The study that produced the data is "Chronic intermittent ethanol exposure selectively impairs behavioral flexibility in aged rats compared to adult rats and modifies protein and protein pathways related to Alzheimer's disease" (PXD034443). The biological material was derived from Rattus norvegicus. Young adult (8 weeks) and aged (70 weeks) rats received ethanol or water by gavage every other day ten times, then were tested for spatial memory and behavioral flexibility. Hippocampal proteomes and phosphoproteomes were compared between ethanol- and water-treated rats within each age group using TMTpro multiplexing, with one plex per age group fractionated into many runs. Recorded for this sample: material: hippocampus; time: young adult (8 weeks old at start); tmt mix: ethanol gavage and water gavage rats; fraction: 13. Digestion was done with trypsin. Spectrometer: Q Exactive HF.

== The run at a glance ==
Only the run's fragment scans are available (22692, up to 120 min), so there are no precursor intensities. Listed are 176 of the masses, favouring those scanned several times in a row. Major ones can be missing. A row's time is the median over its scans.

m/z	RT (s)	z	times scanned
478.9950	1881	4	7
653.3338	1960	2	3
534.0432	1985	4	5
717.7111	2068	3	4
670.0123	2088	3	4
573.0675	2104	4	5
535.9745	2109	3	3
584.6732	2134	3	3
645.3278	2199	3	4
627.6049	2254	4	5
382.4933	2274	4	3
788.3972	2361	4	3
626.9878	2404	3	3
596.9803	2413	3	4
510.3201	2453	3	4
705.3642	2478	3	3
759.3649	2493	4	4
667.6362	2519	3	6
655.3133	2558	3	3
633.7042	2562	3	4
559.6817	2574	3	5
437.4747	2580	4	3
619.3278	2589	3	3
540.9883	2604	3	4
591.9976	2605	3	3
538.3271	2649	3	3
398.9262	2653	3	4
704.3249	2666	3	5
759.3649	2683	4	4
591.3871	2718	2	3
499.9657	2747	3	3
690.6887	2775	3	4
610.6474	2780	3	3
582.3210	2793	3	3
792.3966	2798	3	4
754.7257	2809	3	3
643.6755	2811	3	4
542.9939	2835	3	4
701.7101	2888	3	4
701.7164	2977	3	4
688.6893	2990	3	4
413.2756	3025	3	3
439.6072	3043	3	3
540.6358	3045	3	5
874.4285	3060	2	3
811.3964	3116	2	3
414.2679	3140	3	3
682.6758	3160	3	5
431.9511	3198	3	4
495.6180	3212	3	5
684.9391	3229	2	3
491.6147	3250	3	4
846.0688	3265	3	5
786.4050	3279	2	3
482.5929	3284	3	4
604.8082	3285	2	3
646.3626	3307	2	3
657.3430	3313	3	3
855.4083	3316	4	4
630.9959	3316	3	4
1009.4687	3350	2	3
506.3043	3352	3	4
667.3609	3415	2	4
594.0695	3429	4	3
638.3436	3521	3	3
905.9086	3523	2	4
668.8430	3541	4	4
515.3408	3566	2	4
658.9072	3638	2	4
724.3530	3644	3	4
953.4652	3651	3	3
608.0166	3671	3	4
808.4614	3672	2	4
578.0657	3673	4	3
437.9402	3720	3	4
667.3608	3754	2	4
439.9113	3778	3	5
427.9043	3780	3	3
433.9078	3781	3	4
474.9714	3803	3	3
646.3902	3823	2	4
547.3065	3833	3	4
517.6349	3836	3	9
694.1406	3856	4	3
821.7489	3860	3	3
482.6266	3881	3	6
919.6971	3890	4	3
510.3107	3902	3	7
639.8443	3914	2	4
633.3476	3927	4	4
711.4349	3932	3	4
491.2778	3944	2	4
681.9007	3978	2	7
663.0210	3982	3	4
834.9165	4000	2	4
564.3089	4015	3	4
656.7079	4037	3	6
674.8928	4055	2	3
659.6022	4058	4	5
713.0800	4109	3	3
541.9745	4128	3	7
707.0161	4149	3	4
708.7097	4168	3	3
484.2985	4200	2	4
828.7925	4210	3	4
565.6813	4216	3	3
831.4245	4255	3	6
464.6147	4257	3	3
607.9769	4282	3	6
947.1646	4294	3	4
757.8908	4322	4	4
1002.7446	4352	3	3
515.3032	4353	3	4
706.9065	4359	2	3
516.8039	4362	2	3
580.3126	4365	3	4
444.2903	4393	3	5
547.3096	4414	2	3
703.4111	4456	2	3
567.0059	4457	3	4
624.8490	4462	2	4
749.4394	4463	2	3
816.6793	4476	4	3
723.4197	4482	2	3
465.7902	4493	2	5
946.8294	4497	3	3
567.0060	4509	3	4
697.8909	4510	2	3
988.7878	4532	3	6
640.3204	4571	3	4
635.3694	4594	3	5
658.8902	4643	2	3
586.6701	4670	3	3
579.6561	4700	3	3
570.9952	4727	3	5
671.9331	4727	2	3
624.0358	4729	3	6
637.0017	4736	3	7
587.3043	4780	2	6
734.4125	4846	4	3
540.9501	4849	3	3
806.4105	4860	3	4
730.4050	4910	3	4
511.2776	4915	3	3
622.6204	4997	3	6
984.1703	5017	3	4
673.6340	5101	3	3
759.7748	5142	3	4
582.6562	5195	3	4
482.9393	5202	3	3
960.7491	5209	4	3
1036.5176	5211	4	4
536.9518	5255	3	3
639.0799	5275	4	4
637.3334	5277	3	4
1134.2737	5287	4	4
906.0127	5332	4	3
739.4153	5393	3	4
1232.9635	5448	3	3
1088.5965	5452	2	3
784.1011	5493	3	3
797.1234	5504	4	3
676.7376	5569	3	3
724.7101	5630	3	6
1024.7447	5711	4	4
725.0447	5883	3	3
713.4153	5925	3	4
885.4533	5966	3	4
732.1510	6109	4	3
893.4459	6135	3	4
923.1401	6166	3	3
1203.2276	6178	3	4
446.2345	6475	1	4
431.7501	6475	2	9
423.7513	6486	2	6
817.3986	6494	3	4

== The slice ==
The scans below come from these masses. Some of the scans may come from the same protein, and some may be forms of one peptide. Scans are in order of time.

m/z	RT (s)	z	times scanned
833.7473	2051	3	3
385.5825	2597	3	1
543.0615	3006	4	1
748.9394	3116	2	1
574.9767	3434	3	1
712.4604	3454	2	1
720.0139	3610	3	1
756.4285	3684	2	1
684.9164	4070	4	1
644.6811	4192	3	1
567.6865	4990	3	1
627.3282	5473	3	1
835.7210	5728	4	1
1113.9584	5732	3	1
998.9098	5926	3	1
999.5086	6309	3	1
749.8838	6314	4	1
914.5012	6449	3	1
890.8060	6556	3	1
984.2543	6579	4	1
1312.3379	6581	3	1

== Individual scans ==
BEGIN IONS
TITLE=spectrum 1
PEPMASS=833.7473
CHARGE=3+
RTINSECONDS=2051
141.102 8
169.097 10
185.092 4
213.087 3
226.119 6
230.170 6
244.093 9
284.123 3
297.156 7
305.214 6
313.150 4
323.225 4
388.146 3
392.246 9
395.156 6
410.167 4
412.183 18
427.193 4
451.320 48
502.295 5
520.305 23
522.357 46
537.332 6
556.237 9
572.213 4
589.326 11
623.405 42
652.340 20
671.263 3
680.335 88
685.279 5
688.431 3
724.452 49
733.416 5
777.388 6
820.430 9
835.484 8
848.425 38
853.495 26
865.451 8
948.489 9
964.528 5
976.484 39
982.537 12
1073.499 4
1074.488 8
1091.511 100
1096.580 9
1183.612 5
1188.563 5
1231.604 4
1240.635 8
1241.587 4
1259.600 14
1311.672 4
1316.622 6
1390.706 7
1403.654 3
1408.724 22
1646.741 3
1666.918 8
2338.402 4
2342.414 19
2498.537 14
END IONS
Peptide: [+304.2071]-SQC[+57.0215]PAQDPAGSNEETTAK[+304.2071] - near certain, 99%
Fragment annotation: 141.10 is int(PA-CO), 169.10 is int(PA), 185.09 is int(DP-CO), 213.09 is int(DP), 226.12 is int(PAG), 244.09 is int(QD), 284.12 is int(DPA), 297.16 is int(PAQ), 305.21 is intact tag, 313.15 is int(PAGS), 388.15 is int(GSNE), 392.25 is b1, 412.18 is int(PAQD), 427.19 is int(PAGSN), 451.32 is y1, 502.30 is b2-H2O, 520.31 is b2, 522.36 is y2, 556.24 is int(PAGSNE), 623.41 is y3, 652.34 is a3, 680.34 is b3, 724.45 is y4, 777.39 is b4, 820.43 is a5, 835.48 is y5-H2O, 848.43 is b5, 853.50 is y5, 948.49 is a6, 964.53 is y6-H2O, 976.48 is b6, 982.54 is y6, 1073.50 is b7-H2O, 1074.49 is b7-NH3, 1091.51 is b7, 1096.58 is y7, 1183.61 is y8, 1188.56 is b8, 1231.60 is a9, 1240.64 is y9, 1241.59 is b9-H2O, 1259.60 is b9, 1311.67 is y10, 1316.62 is b10, 1390.71 is y11-H2O, 1403.65 is b11, 1408.72 is y11, 1646.74 is b13

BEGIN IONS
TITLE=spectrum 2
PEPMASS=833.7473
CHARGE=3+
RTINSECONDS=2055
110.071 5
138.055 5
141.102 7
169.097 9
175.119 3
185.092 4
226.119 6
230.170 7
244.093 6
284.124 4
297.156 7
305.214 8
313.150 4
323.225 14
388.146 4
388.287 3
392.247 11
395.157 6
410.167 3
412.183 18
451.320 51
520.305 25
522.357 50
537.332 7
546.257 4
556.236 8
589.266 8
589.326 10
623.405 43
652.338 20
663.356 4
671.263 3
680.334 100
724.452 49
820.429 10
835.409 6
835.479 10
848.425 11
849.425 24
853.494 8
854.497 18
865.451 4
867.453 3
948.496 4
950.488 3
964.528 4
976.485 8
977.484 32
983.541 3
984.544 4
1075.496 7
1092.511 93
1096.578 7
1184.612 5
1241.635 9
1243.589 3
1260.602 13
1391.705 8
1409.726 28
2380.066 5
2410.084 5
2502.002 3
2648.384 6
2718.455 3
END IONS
Same precursor as scan 1 and at about the same time. Shared peaks include that scan's b5, b6, y1, y2, y3, y4, y5 and y7.
Peptide: [+304.2071]-SQC[+57.0215]PAQDPAGSNEETTAK[+304.2071] - near certain, 99%
Fragment annotation: 141.10 is int(PA-CO), 169.10 is int(PA), 226.12 is int(PAG), 244.09 is int(QD), 284.12 is int(DPA), 297.16 is int(PAQ), 305.21 is intact tag, 313.15 is int(PAGS), 388.15 is int(GSNE), 392.25 is b1, 412.18 is int(PAQD), 451.32 is y1, 520.31 is b2, 522.36 is y2, 556.24 is int(PAGSNE), 623.41 is y3, 652.34 is a3, 680.33 is b3, 724.45 is y4, 820.43 is a5, 835.48 is y5-H2O, 848.43 is b5, 853.49 is y5, 964.53 is y6-H2O, 976.49 is b6, 1096.58 is y7, 1391.71 is y11-NH3

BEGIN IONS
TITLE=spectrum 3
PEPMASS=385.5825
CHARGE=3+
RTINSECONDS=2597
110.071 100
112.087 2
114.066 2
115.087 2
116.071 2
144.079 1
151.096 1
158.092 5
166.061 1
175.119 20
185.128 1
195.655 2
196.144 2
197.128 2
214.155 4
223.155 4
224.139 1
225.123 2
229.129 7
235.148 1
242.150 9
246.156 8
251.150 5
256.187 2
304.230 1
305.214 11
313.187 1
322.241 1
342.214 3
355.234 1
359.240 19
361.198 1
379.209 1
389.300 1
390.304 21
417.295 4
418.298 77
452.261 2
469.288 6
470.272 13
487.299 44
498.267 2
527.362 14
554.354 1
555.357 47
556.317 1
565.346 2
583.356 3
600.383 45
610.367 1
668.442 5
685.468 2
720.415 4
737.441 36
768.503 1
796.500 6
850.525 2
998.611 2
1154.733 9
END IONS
Peptide: [+304.2071]-IHQLLAR - very likely, 90%
Fragment annotation: 110.07 is H immonium, 112.09 is R-NH3 immonium, 158.09 is y1-NH3, 175.12 is y1, 185.13 is int(LA), 214.16 is int(QL-CO), 229.13 is y2-NH3, 242.15 is int(QL), 246.16 is y2, 305.21 is intact tag, 342.21 is b3++, 355.23 is int(QLL), 359.24 is y3, 379.21 is int(HQL), 390.30 is a1, 418.30 is b1, 527.36 is a2, 555.36 is b2, 583.36 is y5-NH3, 600.38 is y5, 720.42 is y6-NH3, 737.44 is y6, 768.50 is a4, 796.50 is b4, 1154.73 is prec

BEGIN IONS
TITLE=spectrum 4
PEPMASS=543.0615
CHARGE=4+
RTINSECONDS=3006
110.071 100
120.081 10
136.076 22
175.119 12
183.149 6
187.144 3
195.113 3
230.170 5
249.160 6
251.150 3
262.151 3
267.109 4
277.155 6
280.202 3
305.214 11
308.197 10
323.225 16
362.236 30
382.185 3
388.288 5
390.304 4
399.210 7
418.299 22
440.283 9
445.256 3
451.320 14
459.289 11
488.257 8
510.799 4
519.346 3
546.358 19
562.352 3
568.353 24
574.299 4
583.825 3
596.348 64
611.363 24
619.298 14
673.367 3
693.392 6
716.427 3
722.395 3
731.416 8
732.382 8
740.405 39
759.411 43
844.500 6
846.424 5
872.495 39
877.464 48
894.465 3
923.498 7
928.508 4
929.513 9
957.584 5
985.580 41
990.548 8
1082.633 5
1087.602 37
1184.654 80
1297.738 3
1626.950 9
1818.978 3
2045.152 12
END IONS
Peptide: [+304.2071]-GPHYLLPPIHEVIHSR - near certain, 99%
Fragment annotation: 110.07 is H immonium, 136.08 is Y immonium, 175.12 is y1, 195.11 is int(PP), 249.16 is int(YL-CO), 251.15 is int(IH), 262.15 is y2, 267.11 is int(HE), 277.16 is int(YL), 305.21 is intact tag, 308.20 is int(LPP), 362.24 is b1, 382.19 is y3-NH3, 399.21 is y3, 445.26 is int(PPIH), 459.29 is b2, 568.35 is a3, 574.30 is int(PPIHE), 583.83 is y10-H2O++, 596.35 is b3, 611.36 is y5, 673.37 is int(PPIHEV), 722.40 is y6-H2O, 731.42 is a4, 740.41 is y6, 759.41 is b4, 844.50 is a5, 872.50 is b5, 877.46 is y7, 957.58 is a6, 985.58 is b6, 990.55 is y8, 1082.63 is b7, 1087.60 is y9, 1184.65 is y10, 1297.74 is y11

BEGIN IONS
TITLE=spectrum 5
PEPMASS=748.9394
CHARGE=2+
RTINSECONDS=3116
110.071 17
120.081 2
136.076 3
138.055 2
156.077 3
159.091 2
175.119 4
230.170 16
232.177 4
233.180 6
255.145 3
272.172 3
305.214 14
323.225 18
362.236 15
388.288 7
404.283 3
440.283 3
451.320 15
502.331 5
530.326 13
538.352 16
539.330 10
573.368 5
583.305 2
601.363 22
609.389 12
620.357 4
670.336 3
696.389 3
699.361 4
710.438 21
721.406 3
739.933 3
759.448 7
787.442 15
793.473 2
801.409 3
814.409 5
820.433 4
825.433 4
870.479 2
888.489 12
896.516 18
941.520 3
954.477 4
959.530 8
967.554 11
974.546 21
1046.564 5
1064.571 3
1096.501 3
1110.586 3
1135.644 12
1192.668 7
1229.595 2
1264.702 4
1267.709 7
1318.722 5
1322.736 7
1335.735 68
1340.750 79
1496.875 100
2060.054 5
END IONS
Peptide: [+304.2071]-GPAAWTASK[+304.2071] - near certain, 99%
Fragment annotation: 159.09 is W immonium, 305.21 is intact tag, 362.24 is b1, 451.32 is y1, 502.33 is a3, 530.33 is b3, 538.35 is y2, 573.37 is a4, 601.36 is b4, 609.39 is y3, 710.44 is y4, 739.93 is prec-H2O++, 759.45 is a5, 787.44 is b5, 870.48 is b6-H2O, 888.49 is b6, 896.52 is y5, 941.52 is b7-H2O, 959.53 is b7, 967.55 is y6, 1046.56 is b8, 1135.64 is y8, 1496.88 is prec

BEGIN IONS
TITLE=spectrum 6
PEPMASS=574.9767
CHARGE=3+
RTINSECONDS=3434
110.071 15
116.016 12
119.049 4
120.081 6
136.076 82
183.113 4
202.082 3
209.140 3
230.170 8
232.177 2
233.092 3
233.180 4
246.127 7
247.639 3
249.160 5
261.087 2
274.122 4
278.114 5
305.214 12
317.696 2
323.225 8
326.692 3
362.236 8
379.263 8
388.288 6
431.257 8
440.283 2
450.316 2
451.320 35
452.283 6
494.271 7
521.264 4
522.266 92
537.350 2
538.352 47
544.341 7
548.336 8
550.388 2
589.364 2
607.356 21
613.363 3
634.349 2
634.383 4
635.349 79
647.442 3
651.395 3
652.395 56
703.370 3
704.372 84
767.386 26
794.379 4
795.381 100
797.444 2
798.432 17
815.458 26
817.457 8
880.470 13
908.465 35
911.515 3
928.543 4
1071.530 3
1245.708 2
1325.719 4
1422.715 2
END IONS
Peptide: [+304.2071]-GC[+57.0215]LC[+57.0215]LYNSK[+304.2071] - near certain, 99%
Fragment annotation: 136.08 is Y immonium, 202.08 is int(NS), 246.13 is int(C[+57.0215]L-CO), 274.12 is int(C[+57.0215]L), 278.11 is int(YN), 305.21 is intact tag, 317.70 is y3-H2O++, 362.24 is b1, 451.32 is y1, 494.27 is a2, 522.27 is b2, 538.35 is y2, 607.36 is a3, 634.38 is y3-H2O, 635.35 is b3, 652.40 is y3, 767.39 is a4, 795.38 is b4, 797.44 is y4-H2O, 798.43 is y4-NH3, 815.46 is y4, 880.47 is a5, 908.47 is b5, 911.52 is y5-NH3, 928.54 is y5, 1071.53 is b6

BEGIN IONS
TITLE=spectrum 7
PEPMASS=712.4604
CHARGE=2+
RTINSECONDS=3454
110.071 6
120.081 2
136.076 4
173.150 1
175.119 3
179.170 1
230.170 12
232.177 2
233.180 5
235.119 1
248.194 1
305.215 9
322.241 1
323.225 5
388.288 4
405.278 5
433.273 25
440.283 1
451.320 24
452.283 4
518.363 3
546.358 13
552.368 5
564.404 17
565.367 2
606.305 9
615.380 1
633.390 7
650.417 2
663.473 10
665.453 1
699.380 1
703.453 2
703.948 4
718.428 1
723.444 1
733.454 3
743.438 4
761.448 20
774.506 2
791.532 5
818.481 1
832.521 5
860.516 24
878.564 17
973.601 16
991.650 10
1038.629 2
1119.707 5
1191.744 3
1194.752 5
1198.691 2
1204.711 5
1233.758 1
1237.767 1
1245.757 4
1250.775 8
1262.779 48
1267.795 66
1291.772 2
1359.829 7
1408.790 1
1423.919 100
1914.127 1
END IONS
Peptide: [+304.2071]-QISQVLK[+304.2071] - near certain, 99%
Fragment annotation: 305.22 is intact tag, 405.28 is a1, 433.27 is b1, 451.32 is y1, 518.36 is a2, 546.36 is b2, 564.40 is y2, 615.38 is b3-H2O, 633.39 is b3, 663.47 is y3, 703.45 is prec-H2O++, 703.95 is prec-NH3++, 733.45 is a4, 743.44 is b4-H2O, 761.45 is b4, 774.51 is y4-NH3, 791.53 is y4, 832.52 is a5, 860.52 is b5, 878.56 is y5, 973.60 is b6, 991.65 is y6, 1423.92 is prec

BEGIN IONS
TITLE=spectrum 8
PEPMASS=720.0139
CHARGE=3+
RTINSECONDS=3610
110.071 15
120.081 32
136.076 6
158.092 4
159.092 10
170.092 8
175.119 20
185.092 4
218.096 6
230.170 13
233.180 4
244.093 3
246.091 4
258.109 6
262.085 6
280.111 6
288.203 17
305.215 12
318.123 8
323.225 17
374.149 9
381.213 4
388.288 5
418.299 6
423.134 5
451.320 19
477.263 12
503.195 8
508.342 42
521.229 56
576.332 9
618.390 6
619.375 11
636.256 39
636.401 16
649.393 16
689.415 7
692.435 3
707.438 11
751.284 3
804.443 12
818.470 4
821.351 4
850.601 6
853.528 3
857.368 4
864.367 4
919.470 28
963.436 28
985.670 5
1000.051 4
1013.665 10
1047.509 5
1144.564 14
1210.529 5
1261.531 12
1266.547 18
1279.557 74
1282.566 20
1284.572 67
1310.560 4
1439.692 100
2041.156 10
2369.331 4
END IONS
Peptide: NMQEPSLTC[+57.0215]FDQAQGK[+304.2071] - very likely, 90%
Fragment annotation: 120.08 is F immonium, 218.10 is a2, 246.09 is b2, 305.22 is intact tag, 374.15 is b3, 451.32 is y1, 503.20 is b4, 508.34 is y2, 618.39 is y3-H2O, 619.38 is y3-NH3, 636.40 is y3, 707.44 is y4, 818.47 is y5-NH3

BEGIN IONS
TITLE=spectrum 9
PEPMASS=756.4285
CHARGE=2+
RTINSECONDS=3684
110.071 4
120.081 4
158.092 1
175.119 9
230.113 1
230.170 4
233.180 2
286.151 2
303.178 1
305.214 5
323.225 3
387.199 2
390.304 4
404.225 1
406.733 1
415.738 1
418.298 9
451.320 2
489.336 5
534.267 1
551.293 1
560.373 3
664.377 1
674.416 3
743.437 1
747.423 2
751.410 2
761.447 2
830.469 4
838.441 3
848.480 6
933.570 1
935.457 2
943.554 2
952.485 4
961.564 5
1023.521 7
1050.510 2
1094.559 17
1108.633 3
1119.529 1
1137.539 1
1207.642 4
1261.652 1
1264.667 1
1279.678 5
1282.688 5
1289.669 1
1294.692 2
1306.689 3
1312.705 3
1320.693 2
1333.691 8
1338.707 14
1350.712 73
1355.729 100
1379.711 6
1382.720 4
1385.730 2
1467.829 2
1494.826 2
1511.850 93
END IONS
Peptide: [+304.2071]-LAANSSLFTQR - near certain, 99%
Fragment annotation: 120.08 is F immonium, 158.09 is y1-NH3, 175.12 is y1, 286.15 is y2-NH3, 303.18 is y2, 305.21 is intact tag, 387.20 is y3-NH3, 390.30 is a1, 404.23 is y3, 418.30 is b1, 489.34 is b2, 534.27 is y4-NH3, 551.29 is y4, 560.37 is b3, 664.38 is y5, 674.42 is b4, 743.44 is b5-H2O, 747.42 is prec-H2O++, 751.41 is y6, 761.45 is b5, 830.47 is b6-H2O, 838.44 is y7, 848.48 is b6, 933.57 is a7, 935.46 is y8-NH3, 943.55 is b7-H2O, 952.49 is y8, 961.56 is b7, 1023.52 is y9, 1094.56 is y10, 1108.63 is b8, 1511.85 is prec

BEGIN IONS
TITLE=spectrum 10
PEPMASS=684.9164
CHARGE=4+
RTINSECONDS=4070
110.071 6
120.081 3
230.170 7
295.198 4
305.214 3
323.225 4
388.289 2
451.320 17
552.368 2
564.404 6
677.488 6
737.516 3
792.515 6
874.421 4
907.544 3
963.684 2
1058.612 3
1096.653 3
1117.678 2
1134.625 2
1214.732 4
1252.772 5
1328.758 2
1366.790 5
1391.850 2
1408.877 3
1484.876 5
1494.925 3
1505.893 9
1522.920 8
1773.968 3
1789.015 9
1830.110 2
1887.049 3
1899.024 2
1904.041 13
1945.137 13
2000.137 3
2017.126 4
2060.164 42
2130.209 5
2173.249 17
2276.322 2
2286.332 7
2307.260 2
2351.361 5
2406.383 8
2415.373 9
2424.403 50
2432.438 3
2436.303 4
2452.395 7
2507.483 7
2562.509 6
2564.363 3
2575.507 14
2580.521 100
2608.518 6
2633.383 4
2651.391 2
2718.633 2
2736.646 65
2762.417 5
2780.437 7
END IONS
Peptide: [+304.2071]-K[+304.2071]LLSSDRNPPIDDLIK[+304.2071] - near certain, 99%
Fragment annotation: 305.21 is intact tag, 451.32 is y1, 564.40 is y2, 677.49 is y3, 737.52 is b1, 792.52 is y4, 907.54 is y5, 963.68 is b3, 1117.68 is y7, 1214.73 is y8, 1252.77 is b6, 1391.85 is b7-NH3, 1408.88 is b7, 1484.88 is y10, 1494.93 is a8, 1505.89 is b8-NH3, 1522.92 is b8, 1773.97 is y13, 1830.11 is b11, 1887.05 is y14, 1945.14 is b12, 2000.14 is y15, 2060.16 is b13, 2173.25 is b14, 2286.33 is b15, 2736.65 is prec

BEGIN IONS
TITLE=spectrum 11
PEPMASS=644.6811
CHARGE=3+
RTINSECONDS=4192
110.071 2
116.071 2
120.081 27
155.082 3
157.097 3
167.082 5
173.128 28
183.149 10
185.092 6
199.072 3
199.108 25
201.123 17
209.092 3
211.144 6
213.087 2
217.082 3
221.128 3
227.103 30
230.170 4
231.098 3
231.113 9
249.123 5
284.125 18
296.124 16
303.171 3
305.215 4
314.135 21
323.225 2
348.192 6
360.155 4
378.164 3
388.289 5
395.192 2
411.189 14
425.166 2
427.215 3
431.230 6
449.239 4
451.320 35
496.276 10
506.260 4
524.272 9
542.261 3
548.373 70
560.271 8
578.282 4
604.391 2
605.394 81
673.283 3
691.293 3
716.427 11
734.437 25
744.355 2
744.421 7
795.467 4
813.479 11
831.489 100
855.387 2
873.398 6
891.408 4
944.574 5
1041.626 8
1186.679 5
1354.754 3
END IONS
Peptide: SLFTEPSEPLPEGPK[+304.2071] - near certain, 99%
Fragment annotation: 120.08 is F immonium, 155.08 is int(GP), 157.10 is int(PS-CO), 167.08 is int(PS-H2O), 173.13 is a2, 183.15 is int(PL-CO), 185.09 is int(PS), 199.07 is int(SE-H2O), 199.11 is int(EP-CO), 201.12 is b2, 209.09 is int(EP-H2O), 211.14 is int(PL), 213.09 is int(TE-H2O), 217.08 is int(SE), 221.13 is int(FT-CO), 227.10 is int(EP), 231.10 is int(TE), 231.11 is int(FT-H2O), 249.12 is int(FT), 284.13 is int(PEG), 296.12 is int(EPS-H2O), 305.22 is intact tag, 314.14 is int(EPS), 348.19 is b3, 360.16 is int(FTE-H2O), 378.16 is int(FTE), 411.19 is int(PSEP), 431.23 is b4-H2O, 449.24 is b4, 451.32 is y1, 524.27 is int(PSEPL), 548.37 is y2, 560.27 is b5-H2O, 578.28 is b5, 605.39 is y3, 716.43 is y4-H2O, 734.44 is y4, 744.36 is b7-H2O, 813.48 is y5-H2O, 831.49 is y5, 873.40 is b8-H2O, 891.41 is b8, 944.57 is y6, 1041.63 is y7, 1354.75 is y10

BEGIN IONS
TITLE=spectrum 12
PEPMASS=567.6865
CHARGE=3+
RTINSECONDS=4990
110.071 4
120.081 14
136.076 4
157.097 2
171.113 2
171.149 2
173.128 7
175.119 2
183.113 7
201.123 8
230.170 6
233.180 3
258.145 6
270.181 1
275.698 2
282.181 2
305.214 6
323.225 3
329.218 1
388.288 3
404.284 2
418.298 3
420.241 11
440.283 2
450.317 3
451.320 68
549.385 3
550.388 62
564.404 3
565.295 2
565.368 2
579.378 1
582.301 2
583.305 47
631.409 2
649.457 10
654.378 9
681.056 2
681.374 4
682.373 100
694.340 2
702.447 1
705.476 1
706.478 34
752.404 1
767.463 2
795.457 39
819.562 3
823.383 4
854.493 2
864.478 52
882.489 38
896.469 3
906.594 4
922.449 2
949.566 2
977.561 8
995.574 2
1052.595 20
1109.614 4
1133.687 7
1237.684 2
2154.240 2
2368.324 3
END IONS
Peptide: [+304.2071]-DYVISLGVVK[+304.2071] - near certain, 99%
Fragment annotation: 136.08 is Y immonium, 157.10 is int(GV), 171.11 is int(LG), 173.13 is int(IS-CO), 183.11 is int(IS-H2O), 201.12 is int(IS), 258.15 is int(SLG), 270.18 is int(LGV), 275.70 is y2++, 305.21 is intact tag, 420.24 is b1, 451.32 is y1, 550.39 is y2, 565.30 is b2-H2O, 583.31 is b2, 649.46 is y3, 654.38 is a3, 682.37 is b3, 706.48 is y4, 767.46 is a4, 795.46 is b4, 819.56 is y5, 854.49 is a5, 864.48 is b5-H2O, 882.49 is b5, 906.59 is y6, 977.56 is b6-H2O, 995.57 is b6, 1052.60 is b7

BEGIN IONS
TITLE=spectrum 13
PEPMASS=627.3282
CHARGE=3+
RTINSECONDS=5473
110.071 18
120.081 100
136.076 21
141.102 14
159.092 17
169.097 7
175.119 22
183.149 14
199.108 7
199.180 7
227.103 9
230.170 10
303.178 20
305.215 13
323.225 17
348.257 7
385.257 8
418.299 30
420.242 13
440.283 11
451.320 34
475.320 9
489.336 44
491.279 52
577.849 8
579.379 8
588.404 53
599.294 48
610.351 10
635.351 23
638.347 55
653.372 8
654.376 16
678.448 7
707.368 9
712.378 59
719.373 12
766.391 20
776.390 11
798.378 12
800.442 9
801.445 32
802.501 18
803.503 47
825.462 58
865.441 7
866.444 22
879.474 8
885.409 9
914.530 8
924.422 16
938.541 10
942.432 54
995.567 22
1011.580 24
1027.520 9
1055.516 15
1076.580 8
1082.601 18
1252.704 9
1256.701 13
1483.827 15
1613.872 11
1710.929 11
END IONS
Peptide: [+304.2071]-DAFC[+57.0215]SGLLIYNFR - near certain, 99%
Fragment annotation: 120.08 is F immonium, 136.08 is Y immonium, 175.12 is y1, 305.22 is intact tag, 420.24 is b1, 491.28 is b2, 599.29 is y4, 610.35 is a3, 638.35 is b3, 712.38 is y5, 798.38 is b4, 825.46 is y6, 885.41 is b5, 924.42 is b6-H2O, 938.54 is y7, 942.43 is b6, 995.57 is y8, 1027.52 is a7, 1055.52 is b7, 1082.60 is y9

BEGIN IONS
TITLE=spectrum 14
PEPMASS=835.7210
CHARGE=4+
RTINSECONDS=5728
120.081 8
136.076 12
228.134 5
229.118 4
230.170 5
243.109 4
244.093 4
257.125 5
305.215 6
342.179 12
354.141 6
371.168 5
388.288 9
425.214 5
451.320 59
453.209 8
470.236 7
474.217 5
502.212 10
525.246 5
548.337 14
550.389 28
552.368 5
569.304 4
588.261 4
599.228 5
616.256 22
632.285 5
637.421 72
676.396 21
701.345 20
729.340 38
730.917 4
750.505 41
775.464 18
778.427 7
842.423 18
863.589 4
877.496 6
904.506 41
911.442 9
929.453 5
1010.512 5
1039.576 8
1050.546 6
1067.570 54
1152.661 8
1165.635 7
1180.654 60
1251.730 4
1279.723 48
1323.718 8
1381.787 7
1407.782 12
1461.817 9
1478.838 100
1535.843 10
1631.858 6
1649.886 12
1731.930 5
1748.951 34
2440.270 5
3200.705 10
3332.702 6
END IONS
Peptide: K[+304.2071]DQVEYLVQQNVIPPFC[+57.0215]NLLSVK[+304.2071] - near certain, 99%
Fragment annotation: 120.08 is F immonium, 136.08 is Y immonium, 228.13 is int(QV), 229.12 is int(VE), 243.11 is int(QN), 244.09 is int(DQ), 257.13 is int(QQ), 305.22 is intact tag, 342.18 is int(QNV), 371.17 is int(QQN), 451.32 is y1, 470.24 is int(VQQN), 502.21 is int(PPFC[+57.0215]), 548.34 is b2, 550.39 is y2, 616.26 is int(PPFC[+57.0215]N), 632.29 is int(PFC[+57.0215]NL), 637.42 is y3, 676.40 is b3, 729.34 is int(PPFC[+57.0215]NL), 730.92 is y10-H2O++, 750.51 is y4, 775.46 is b4, 863.59 is y5, 904.51 is b5, 1039.58 is a6, 1050.55 is b6-NH3, 1067.57 is b6, 1152.66 is a7, 1180.65 is b7, 1251.73 is a8, 1279.72 is b8, 1381.79 is y9, 1407.78 is b9, 1461.82 is y10-NH3, 1478.84 is y10, 1535.84 is b10, 1649.89 is b11, 1731.93 is b12-NH3, 1748.95 is b12

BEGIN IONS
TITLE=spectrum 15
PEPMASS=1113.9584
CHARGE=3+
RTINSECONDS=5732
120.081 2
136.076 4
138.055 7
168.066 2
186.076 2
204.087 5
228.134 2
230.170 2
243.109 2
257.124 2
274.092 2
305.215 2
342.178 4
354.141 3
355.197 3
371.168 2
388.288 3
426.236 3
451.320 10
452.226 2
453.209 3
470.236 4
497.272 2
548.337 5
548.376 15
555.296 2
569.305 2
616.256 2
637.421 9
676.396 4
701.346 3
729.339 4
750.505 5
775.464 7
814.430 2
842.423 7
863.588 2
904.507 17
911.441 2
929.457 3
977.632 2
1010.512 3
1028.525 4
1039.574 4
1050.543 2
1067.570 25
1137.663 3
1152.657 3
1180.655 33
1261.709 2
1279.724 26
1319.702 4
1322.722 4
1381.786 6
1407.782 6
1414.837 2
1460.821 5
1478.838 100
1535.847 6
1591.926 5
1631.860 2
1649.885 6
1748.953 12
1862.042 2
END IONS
The same neutral mass as scan 14, at another charge and at about the same time. Shared peaks include scan 14's b11, b12, y1, y3, y4, y5, y9 and y10.
Peptide: K[+304.2071]DQVEYLVQQNVIPPFC[+57.0215]NLLSVK[+304.2071] - near certain, 99%
Fragment annotation: 120.08 is F immonium, 136.08 is Y immonium, 228.13 is int(QV), 243.11 is int(QN), 257.12 is int(QQ), 305.22 is intact tag, 342.18 is int(QNV), 371.17 is int(QQN), 451.32 is y1, 470.24 is int(VQQN), 548.34 is b2, 616.26 is int(PPFC[+57.0215]N), 637.42 is y3, 676.40 is b3, 729.34 is int(PPFC[+57.0215]NL), 750.51 is y4, 775.46 is b4, 863.59 is y5, 904.51 is b5, 977.63 is y6, 1039.57 is a6, 1050.54 is b6-NH3, 1067.57 is b6, 1137.66 is y7, 1152.66 is a7, 1180.66 is b7, 1261.71 is b8-H2O, 1279.72 is b8, 1381.79 is y9, 1407.78 is b9, 1460.82 is y10-H2O, 1478.84 is y10, 1535.85 is b10, 1591.93 is y11, 1631.86 is b11-H2O, 1649.89 is b11, 1748.95 is b12, 1862.04 is b13

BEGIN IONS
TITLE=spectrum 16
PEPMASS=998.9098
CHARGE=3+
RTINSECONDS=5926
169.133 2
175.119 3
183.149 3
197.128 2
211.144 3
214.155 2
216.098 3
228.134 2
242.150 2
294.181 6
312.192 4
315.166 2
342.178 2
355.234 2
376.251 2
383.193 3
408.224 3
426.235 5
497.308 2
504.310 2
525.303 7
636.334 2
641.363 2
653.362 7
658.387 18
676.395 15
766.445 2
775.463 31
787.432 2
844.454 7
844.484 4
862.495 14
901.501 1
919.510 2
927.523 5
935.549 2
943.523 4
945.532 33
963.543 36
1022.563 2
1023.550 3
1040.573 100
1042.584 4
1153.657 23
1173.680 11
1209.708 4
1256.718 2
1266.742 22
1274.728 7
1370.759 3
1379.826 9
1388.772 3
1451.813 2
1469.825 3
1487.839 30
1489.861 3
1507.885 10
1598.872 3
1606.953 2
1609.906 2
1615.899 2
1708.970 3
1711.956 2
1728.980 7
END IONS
Peptide: [+304.2071]-AGATAVSTPLTNVQILLPVGEPVTSVR - near certain, 99%
Fragment annotation: 169.13 is int(PV-CO), 175.12 is y1, 183.15 is int(PL-CO), 197.13 is int(PV), 211.14 is int(PL), 214.16 is int(QI-CO), 216.10 is int(TN), 228.13 is int(VQ), 242.15 is int(QI), 294.18 is int(TPL-H2O), 312.19 is int(TPL), 315.17 is int(TNV), 342.18 is int(NVQ), 355.23 is int(QIL), 376.25 is b1, 383.19 is int(PVGE), 426.24 is int(PLTN), 504.31 is b3, 525.30 is int(PLTNV), 641.36 is y6-NH3, 653.36 is int(PLTNVQ), 658.39 is y6, 676.40 is b5, 775.46 is b6, 787.43 is y7, 844.45 is y8, 844.48 is b7-H2O, 862.50 is b7, 935.55 is a8, 943.52 is y9, 945.53 is b8-H2O, 963.54 is b8, 1022.56 is y10-H2O, 1023.55 is y10-NH3, 1040.57 is y10, 1042.58 is b9-H2O, 1153.66 is y11, 1173.68 is b10, 1256.72 is b11-H2O, 1266.74 is y12, 1274.73 is b11, 1370.76 is b12-H2O, 1379.83 is y13, 1388.77 is b12, 1469.83 is b13-H2O, 1487.84 is b13, 1489.86 is y14-H2O, 1507.89 is y14, 1598.87 is b14-NH3, 1606.95 is y15, 1615.90 is b14, 1711.96 is b15-NH3, 1728.98 is b15

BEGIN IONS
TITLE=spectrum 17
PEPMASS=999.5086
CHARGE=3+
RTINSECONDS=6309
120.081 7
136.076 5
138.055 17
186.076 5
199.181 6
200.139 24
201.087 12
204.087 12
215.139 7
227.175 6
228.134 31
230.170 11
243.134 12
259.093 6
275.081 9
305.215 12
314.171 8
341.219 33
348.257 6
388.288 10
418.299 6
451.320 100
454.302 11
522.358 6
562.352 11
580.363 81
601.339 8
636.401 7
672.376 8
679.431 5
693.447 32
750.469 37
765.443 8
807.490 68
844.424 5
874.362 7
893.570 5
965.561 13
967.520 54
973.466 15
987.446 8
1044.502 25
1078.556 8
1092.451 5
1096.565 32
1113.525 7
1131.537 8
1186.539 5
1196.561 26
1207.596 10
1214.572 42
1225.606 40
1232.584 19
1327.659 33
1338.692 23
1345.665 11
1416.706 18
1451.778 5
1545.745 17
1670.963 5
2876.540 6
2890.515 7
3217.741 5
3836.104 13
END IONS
Peptide: NILIM[+15.9949]AGDEASTIAEIIEEC[+57.0215]GGLEK[+304.2071] - near certain, 99%
Fragment annotation: 199.18 is int(IL-CO), 200.14 is a2, 201.09 is int(EA), 215.14 is int(TI), 227.18 is int(IL), 228.13 is b2, 243.13 is int(EI), 259.09 is int(EE), 275.08 is int(C[+57.0215]GG), 305.22 is intact tag, 314.17 is int(IAE), 341.22 is b3, 451.32 is y1, 454.30 is b4, 562.35 is y2-H2O, 580.36 is y2, 601.34 is b5, 672.38 is b6, 693.45 is y3, 750.47 is y4, 807.49 is y5, 844.42 is b8, 967.52 is y6, 973.47 is b9, 1044.50 is b10, 1078.56 is y7-H2O, 1096.57 is y7, 1113.53 is b11-H2O, 1131.54 is b11, 1207.60 is y8-H2O, 1214.57 is b12-H2O, 1225.61 is y8, 1232.58 is b12, 1327.66 is b13-H2O, 1338.69 is y9, 1345.67 is b13, 1416.71 is b14, 1451.78 is y10, 1545.75 is b15

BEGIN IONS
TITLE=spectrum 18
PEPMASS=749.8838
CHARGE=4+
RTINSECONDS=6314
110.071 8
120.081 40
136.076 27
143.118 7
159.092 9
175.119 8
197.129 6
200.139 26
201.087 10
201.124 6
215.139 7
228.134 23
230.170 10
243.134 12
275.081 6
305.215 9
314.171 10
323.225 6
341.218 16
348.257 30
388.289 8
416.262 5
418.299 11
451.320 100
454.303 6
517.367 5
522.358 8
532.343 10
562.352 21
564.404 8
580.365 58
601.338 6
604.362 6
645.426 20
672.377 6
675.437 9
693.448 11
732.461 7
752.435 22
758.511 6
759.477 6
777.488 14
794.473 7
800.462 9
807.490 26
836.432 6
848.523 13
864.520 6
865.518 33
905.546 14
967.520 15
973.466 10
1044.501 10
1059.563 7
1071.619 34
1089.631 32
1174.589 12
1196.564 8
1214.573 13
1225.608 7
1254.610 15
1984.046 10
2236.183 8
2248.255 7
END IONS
Same neutral mass as scan 17, in a different charge state and at about the same time. Recurring here: that scan's b9, b10, y1, y2, y3, y5, y6 and y8.
Peptide: NILIM[+15.9949]AGDEASTIAEIIEEC[+57.0215]GGLEK[+304.2071] - near certain, 99%
Fragment annotation: 200.14 is a2, 228.13 is b2, 275.08 is int(C[+57.0215]GG), 305.22 is intact tag, 314.17 is int(IAE), 341.22 is b3, 451.32 is y1, 454.30 is b4, 562.35 is y2-H2O, 580.37 is y2, 601.34 is b5, 672.38 is b6, 675.44 is y3-H2O, 693.45 is y3, 732.46 is y4-H2O, 807.49 is y5, 967.52 is y6, 973.47 is b9, 1044.50 is b10, 1214.57 is b12-H2O, 1225.61 is y8

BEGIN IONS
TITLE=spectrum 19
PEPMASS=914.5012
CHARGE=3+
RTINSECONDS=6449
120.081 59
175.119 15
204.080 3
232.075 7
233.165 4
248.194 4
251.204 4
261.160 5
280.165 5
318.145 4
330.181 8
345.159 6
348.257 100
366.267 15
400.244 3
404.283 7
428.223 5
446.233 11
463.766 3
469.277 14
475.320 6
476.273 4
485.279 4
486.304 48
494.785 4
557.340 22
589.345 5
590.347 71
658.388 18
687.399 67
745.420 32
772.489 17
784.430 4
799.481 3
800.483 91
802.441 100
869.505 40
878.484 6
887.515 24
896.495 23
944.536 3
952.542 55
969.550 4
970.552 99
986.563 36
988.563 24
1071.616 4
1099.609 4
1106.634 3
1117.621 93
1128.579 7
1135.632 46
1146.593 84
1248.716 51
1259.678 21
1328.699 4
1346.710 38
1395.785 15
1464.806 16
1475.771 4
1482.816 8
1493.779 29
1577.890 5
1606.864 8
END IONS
Peptide: [+304.2071]-VADPISTFLFSIC[+57.0215]ALGSTAPTLR - near certain, 99%
Fragment annotation: 120.08 is F immonium, 175.12 is y1, 204.08 is int(C[+57.0215]A-CO), 232.08 is int(C[+57.0215]A), 233.17 is int(FL-CO), 261.16 is int(FL), 345.16 is int(IC[+57.0215]A), 404.28 is b1, 469.28 is y4-NH3, 475.32 is b2, 486.30 is y4, 557.34 is y5, 590.35 is b3, 658.39 is y6, 687.40 is b4, 745.42 is y7, 772.49 is a5, 784.43 is y8-H2O, 800.48 is b5, 802.44 is y8, 869.51 is b6-H2O, 887.52 is b6, 970.55 is b7-H2O, 986.56 is y10, 988.56 is b7, 1117.62 is b8-H2O, 1128.58 is y11-H2O, 1135.63 is b8, 1146.59 is y11, 1248.72 is b9, 1259.68 is y12, 1328.70 is y13-H2O, 1346.71 is y13, 1395.79 is b10, 1464.81 is b11-H2O, 1475.77 is y14-H2O, 1482.82 is b11, 1493.78 is y14, 1577.89 is b12-H2O, 1606.86 is y15

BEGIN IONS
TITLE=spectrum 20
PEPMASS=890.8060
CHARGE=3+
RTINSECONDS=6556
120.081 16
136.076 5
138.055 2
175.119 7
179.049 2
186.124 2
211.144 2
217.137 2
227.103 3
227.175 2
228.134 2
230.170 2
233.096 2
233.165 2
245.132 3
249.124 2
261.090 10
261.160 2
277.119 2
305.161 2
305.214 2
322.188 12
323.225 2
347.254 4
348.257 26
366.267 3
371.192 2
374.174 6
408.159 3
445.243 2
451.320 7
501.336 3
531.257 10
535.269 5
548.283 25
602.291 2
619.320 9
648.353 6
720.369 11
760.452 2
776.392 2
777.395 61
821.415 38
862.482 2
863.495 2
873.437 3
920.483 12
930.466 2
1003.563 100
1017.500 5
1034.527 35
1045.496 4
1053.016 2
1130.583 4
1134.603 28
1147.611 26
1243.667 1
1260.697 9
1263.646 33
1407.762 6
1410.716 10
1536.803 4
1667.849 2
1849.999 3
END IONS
Peptide: [+304.2071]-DDIEILMEFLLNVTTAPEFR - near certain, 99%
Fragment annotation: 120.08 is F immonium, 175.12 is y1, 217.14 is int(LM-CO), 227.10 is int(PE), 227.18 is int(IL), 228.13 is int(LN), 233.10 is int(ME-CO), 233.17 is int(FL-CO), 245.13 is int(LM), 249.12 is int(EF-CO), 261.09 is int(ME), 261.16 is int(FL), 277.12 is int(EF), 305.16 is y2-NH3, 305.21 is intact tag, 322.19 is y2, 371.19 is int(TTAP), 374.17 is int(LME), 408.16 is int(MEF), 531.26 is y4-NH3, 535.27 is b2, 548.28 is y4, 602.29 is y5-NH3, 619.32 is y5, 648.35 is b3, 720.37 is y6, 777.40 is b4, 821.42 is y7, 920.48 is y8, 1003.56 is b6, 1017.50 is y9-NH3, 1034.53 is y9, 1130.58 is y10-NH3, 1134.60 is b7, 1147.61 is y10, 1243.67 is y11-NH3, 1260.70 is y11, 1263.65 is b8, 1407.76 is y12, 1410.72 is b9, 1536.80 is y13, 1667.85 is y14, 1850.00 is b13

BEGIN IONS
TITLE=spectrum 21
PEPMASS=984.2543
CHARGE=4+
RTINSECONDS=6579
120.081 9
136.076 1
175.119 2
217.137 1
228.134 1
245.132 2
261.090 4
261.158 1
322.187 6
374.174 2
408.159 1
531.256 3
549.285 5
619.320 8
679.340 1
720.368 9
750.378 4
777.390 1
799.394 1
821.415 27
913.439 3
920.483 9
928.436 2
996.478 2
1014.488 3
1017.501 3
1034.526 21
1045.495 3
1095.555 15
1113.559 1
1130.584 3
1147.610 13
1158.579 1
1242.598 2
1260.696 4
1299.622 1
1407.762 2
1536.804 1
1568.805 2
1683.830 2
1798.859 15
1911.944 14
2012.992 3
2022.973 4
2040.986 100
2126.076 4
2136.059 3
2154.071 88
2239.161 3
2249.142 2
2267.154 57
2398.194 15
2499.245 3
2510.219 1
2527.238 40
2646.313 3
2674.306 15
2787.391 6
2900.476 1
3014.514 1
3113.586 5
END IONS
Relative to scan 20, the neutral mass is about 1263.59 Da heavier. The peaks in common include scan 20's y6, y7, y8, y9, y10, y11, y12 and y13. Moved by the same mass: scan 20's b2 to 1798.86 (b13 here), b3 to 1911.94 (b14 here), b4 to 2040.99 (b15 here), b6 to 2267.15 (b17 here), b7 to 2398.19 (b18 here).
Peptide: [+304.2071]-ENMAYTVEGIRDDIEILMEFLLNVTTAPEFR - near certain, 99%
Fragment annotation: 120.08 is F immonium, 136.08 is Y immonium, 175.12 is y1, 217.14 is int(LM-CO), 228.13 is int(LN), 245.13 is int(LM), 261.09 is int(ME), 261.16 is int(FL), 322.19 is y2, 374.17 is int(LME), 408.16 is int(MEF), 531.26 is y4-NH3, 619.32 is y5, 679.34 is b3, 720.37 is y6, 750.38 is b4, 821.42 is y7, 913.44 is b5, 920.48 is y8, 996.48 is b6-H2O, 1014.49 is b6, 1017.50 is y9-NH3, 1034.53 is y9, 1095.56 is b7-H2O, 1113.56 is b7, 1130.58 is y10-NH3, 1147.61 is y10, 1242.60 is b8, 1260.70 is y11, 1299.62 is b9, 1407.76 is y12, 1536.80 is y13, 1568.81 is b11, 1683.83 is b12, 1798.86 is b13, 1911.94 is b14, 2012.99 is a15, 2022.97 is b15-H2O, 2040.99 is b15, 2126.08 is a16, 2136.06 is b16-H2O, 2154.07 is b16, 2239.16 is a17, 2249.14 is b17-H2O, 2267.15 is b17, 2398.19 is b18, 2499.25 is a19, 2510.22 is b19-NH3, 2527.24 is b19, 2646.31 is a20, 2674.31 is b20, 2787.39 is b21, 2900.48 is b22, 3014.51 is b23, 3113.59 is b24

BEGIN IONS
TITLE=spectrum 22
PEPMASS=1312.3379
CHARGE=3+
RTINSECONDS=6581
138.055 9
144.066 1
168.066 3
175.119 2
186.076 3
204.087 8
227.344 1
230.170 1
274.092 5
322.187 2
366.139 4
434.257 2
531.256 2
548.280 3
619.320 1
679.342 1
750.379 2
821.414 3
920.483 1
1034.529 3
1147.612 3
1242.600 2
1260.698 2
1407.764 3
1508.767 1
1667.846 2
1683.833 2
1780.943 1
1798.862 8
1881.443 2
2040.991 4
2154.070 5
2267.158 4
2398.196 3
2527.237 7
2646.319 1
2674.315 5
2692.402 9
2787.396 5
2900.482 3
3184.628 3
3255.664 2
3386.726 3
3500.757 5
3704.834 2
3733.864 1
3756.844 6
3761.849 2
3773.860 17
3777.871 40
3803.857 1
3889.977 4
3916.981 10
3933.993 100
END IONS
Peptide: [+304.2071]-ENMAYTVEGIRDDIEILMEFLLNVTTAPEFR selected as M+1 - near certain, 99%
Fragment annotation: 175.12 is y1, 322.19 is y2, 434.26 is b1, 531.26 is y4-NH3, 548.28 is y4, 619.32 is y5, 679.34 is b3, 750.38 is b4, 821.41 is y7, 920.48 is y8, 1034.53 is y9, 1147.61 is y10, 1242.60 is b8, 1260.70 is y11, 1407.76 is y12, 1667.85 is y14, 1683.83 is b12, 1780.94 is y15, 1798.86 is b13, 2040.99 is b15, 2154.07 is b16, 2267.16 is b17, 2398.20 is b18, 2527.24 is b19, 2646.32 is a20, 2674.32 is b20, 2692.40 is y23, 2787.40 is b21, 2900.48 is b22, 3184.63 is y27, 3255.66 is y28, 3386.73 is b27, 3500.76 is y30, 3933.99 is prec

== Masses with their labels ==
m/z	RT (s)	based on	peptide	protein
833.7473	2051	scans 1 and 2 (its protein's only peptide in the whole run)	[+304.2071]-SQC[+57.0215]PAQDPAGSNEETTAK[+304.2071]	Nacad (rests on one peptide)
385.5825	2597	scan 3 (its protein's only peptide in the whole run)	[+304.2071]-IHQLLAR	Ncapd2 (rests on one peptide)
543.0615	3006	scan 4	[+304.2071]-GPHYLLPPIHEVIHSR	Hapln2
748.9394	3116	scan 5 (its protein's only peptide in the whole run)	[+304.2071]-GPAAWTASK[+304.2071]	Pdcd2l (rests on one peptide)
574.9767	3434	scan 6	[+304.2071]-GC[+57.0215]LC[+57.0215]LYNSK[+304.2071]	Arhgap35
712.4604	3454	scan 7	[+304.2071]-QISQVLK[+304.2071]	Arhgap35
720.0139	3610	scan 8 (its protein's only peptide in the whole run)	NMQEPSLTC[+57.0215]FDQAQGK[+304.2071]	Rgs8 (rests on one peptide)
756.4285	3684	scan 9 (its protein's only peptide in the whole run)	[+304.2071]-LAANSSLFTQR	Cit (rests on one peptide)
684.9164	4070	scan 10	[+304.2071]-K[+304.2071]LLSSDRNPPIDDLIK[+304.2071]	Kpna4
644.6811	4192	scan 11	SLFTEPSEPLPEGPK[+304.2071]	Slc30a3
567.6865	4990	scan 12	[+304.2071]-DYVISLGVVK[+304.2071]	Kpna4
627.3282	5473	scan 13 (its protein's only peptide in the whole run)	[+304.2071]-DAFC[+57.0215]SGLLIYNFR	Ubac2 (rests on one peptide)
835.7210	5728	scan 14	K[+304.2071]DQVEYLVQQNVIPPFC[+57.0215]NLLSVK[+304.2071]	a variant or close relative of Kpna4
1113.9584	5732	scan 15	K[+304.2071]DQVEYLVQQNVIPPFC[+57.0215]NLLSVK[+304.2071]	a variant or close relative of Kpna4
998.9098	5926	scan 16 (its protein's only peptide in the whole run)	[+304.2071]-AGATAVSTPLTNVQILLPVGEPVTSVR	Fcho1 (rests on one peptide)
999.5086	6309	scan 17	NILIM[+15.9949]AGDEASTIAEIIEEC[+57.0215]GGLEK[+304.2071]	a variant or close relative of Kpna4
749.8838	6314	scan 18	NILIM[+15.9949]AGDEASTIAEIIEEC[+57.0215]GGLEK[+304.2071]	a variant or close relative of Kpna4
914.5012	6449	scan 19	[+304.2071]-VADPISTFLFSIC[+57.0215]ALGSTAPTLR	Slc30a3
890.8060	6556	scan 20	[+304.2071]-DDIEILMEFLLNVTTAPEFR	Uqcrc2
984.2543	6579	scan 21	[+304.2071]-ENMAYTVEGIRDDIEILMEFLLNVTTAPEFR	Uqcrc2
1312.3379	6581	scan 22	[+304.2071]-ENMAYTVEGIRDDIEILMEFLLNVTTAPEFR selected as M+1	Uqcrc2

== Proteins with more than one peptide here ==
- Scans 6 and 7: 2 peptides of Rho GTPase-activating protein 35 (Arhgap35, P81128). These scans cover residues 660-668 and 750-756 of its 1499 residues.
- Scans 10, 12, 14, 15, 17 and 18: 4 peptides of Karyopherin subunit alpha 4 (Kpna4, F7FQB8) or of its close relatives.
- Scans 11 and 19: 2 peptides of Probable proton-coupled zinc antiporter SLC30A3 (Slc30a3, Q6QIX3). These scans cover residues 32-46 and 264-286 of its 388 residues.
- Scans 20, 21 and 22: 2 peptides of Cytochrome b-c1 complex subunit 2, mitochondrial (Uqcrc2, P32551). These scans cover residues 116-146 of its 452 residues.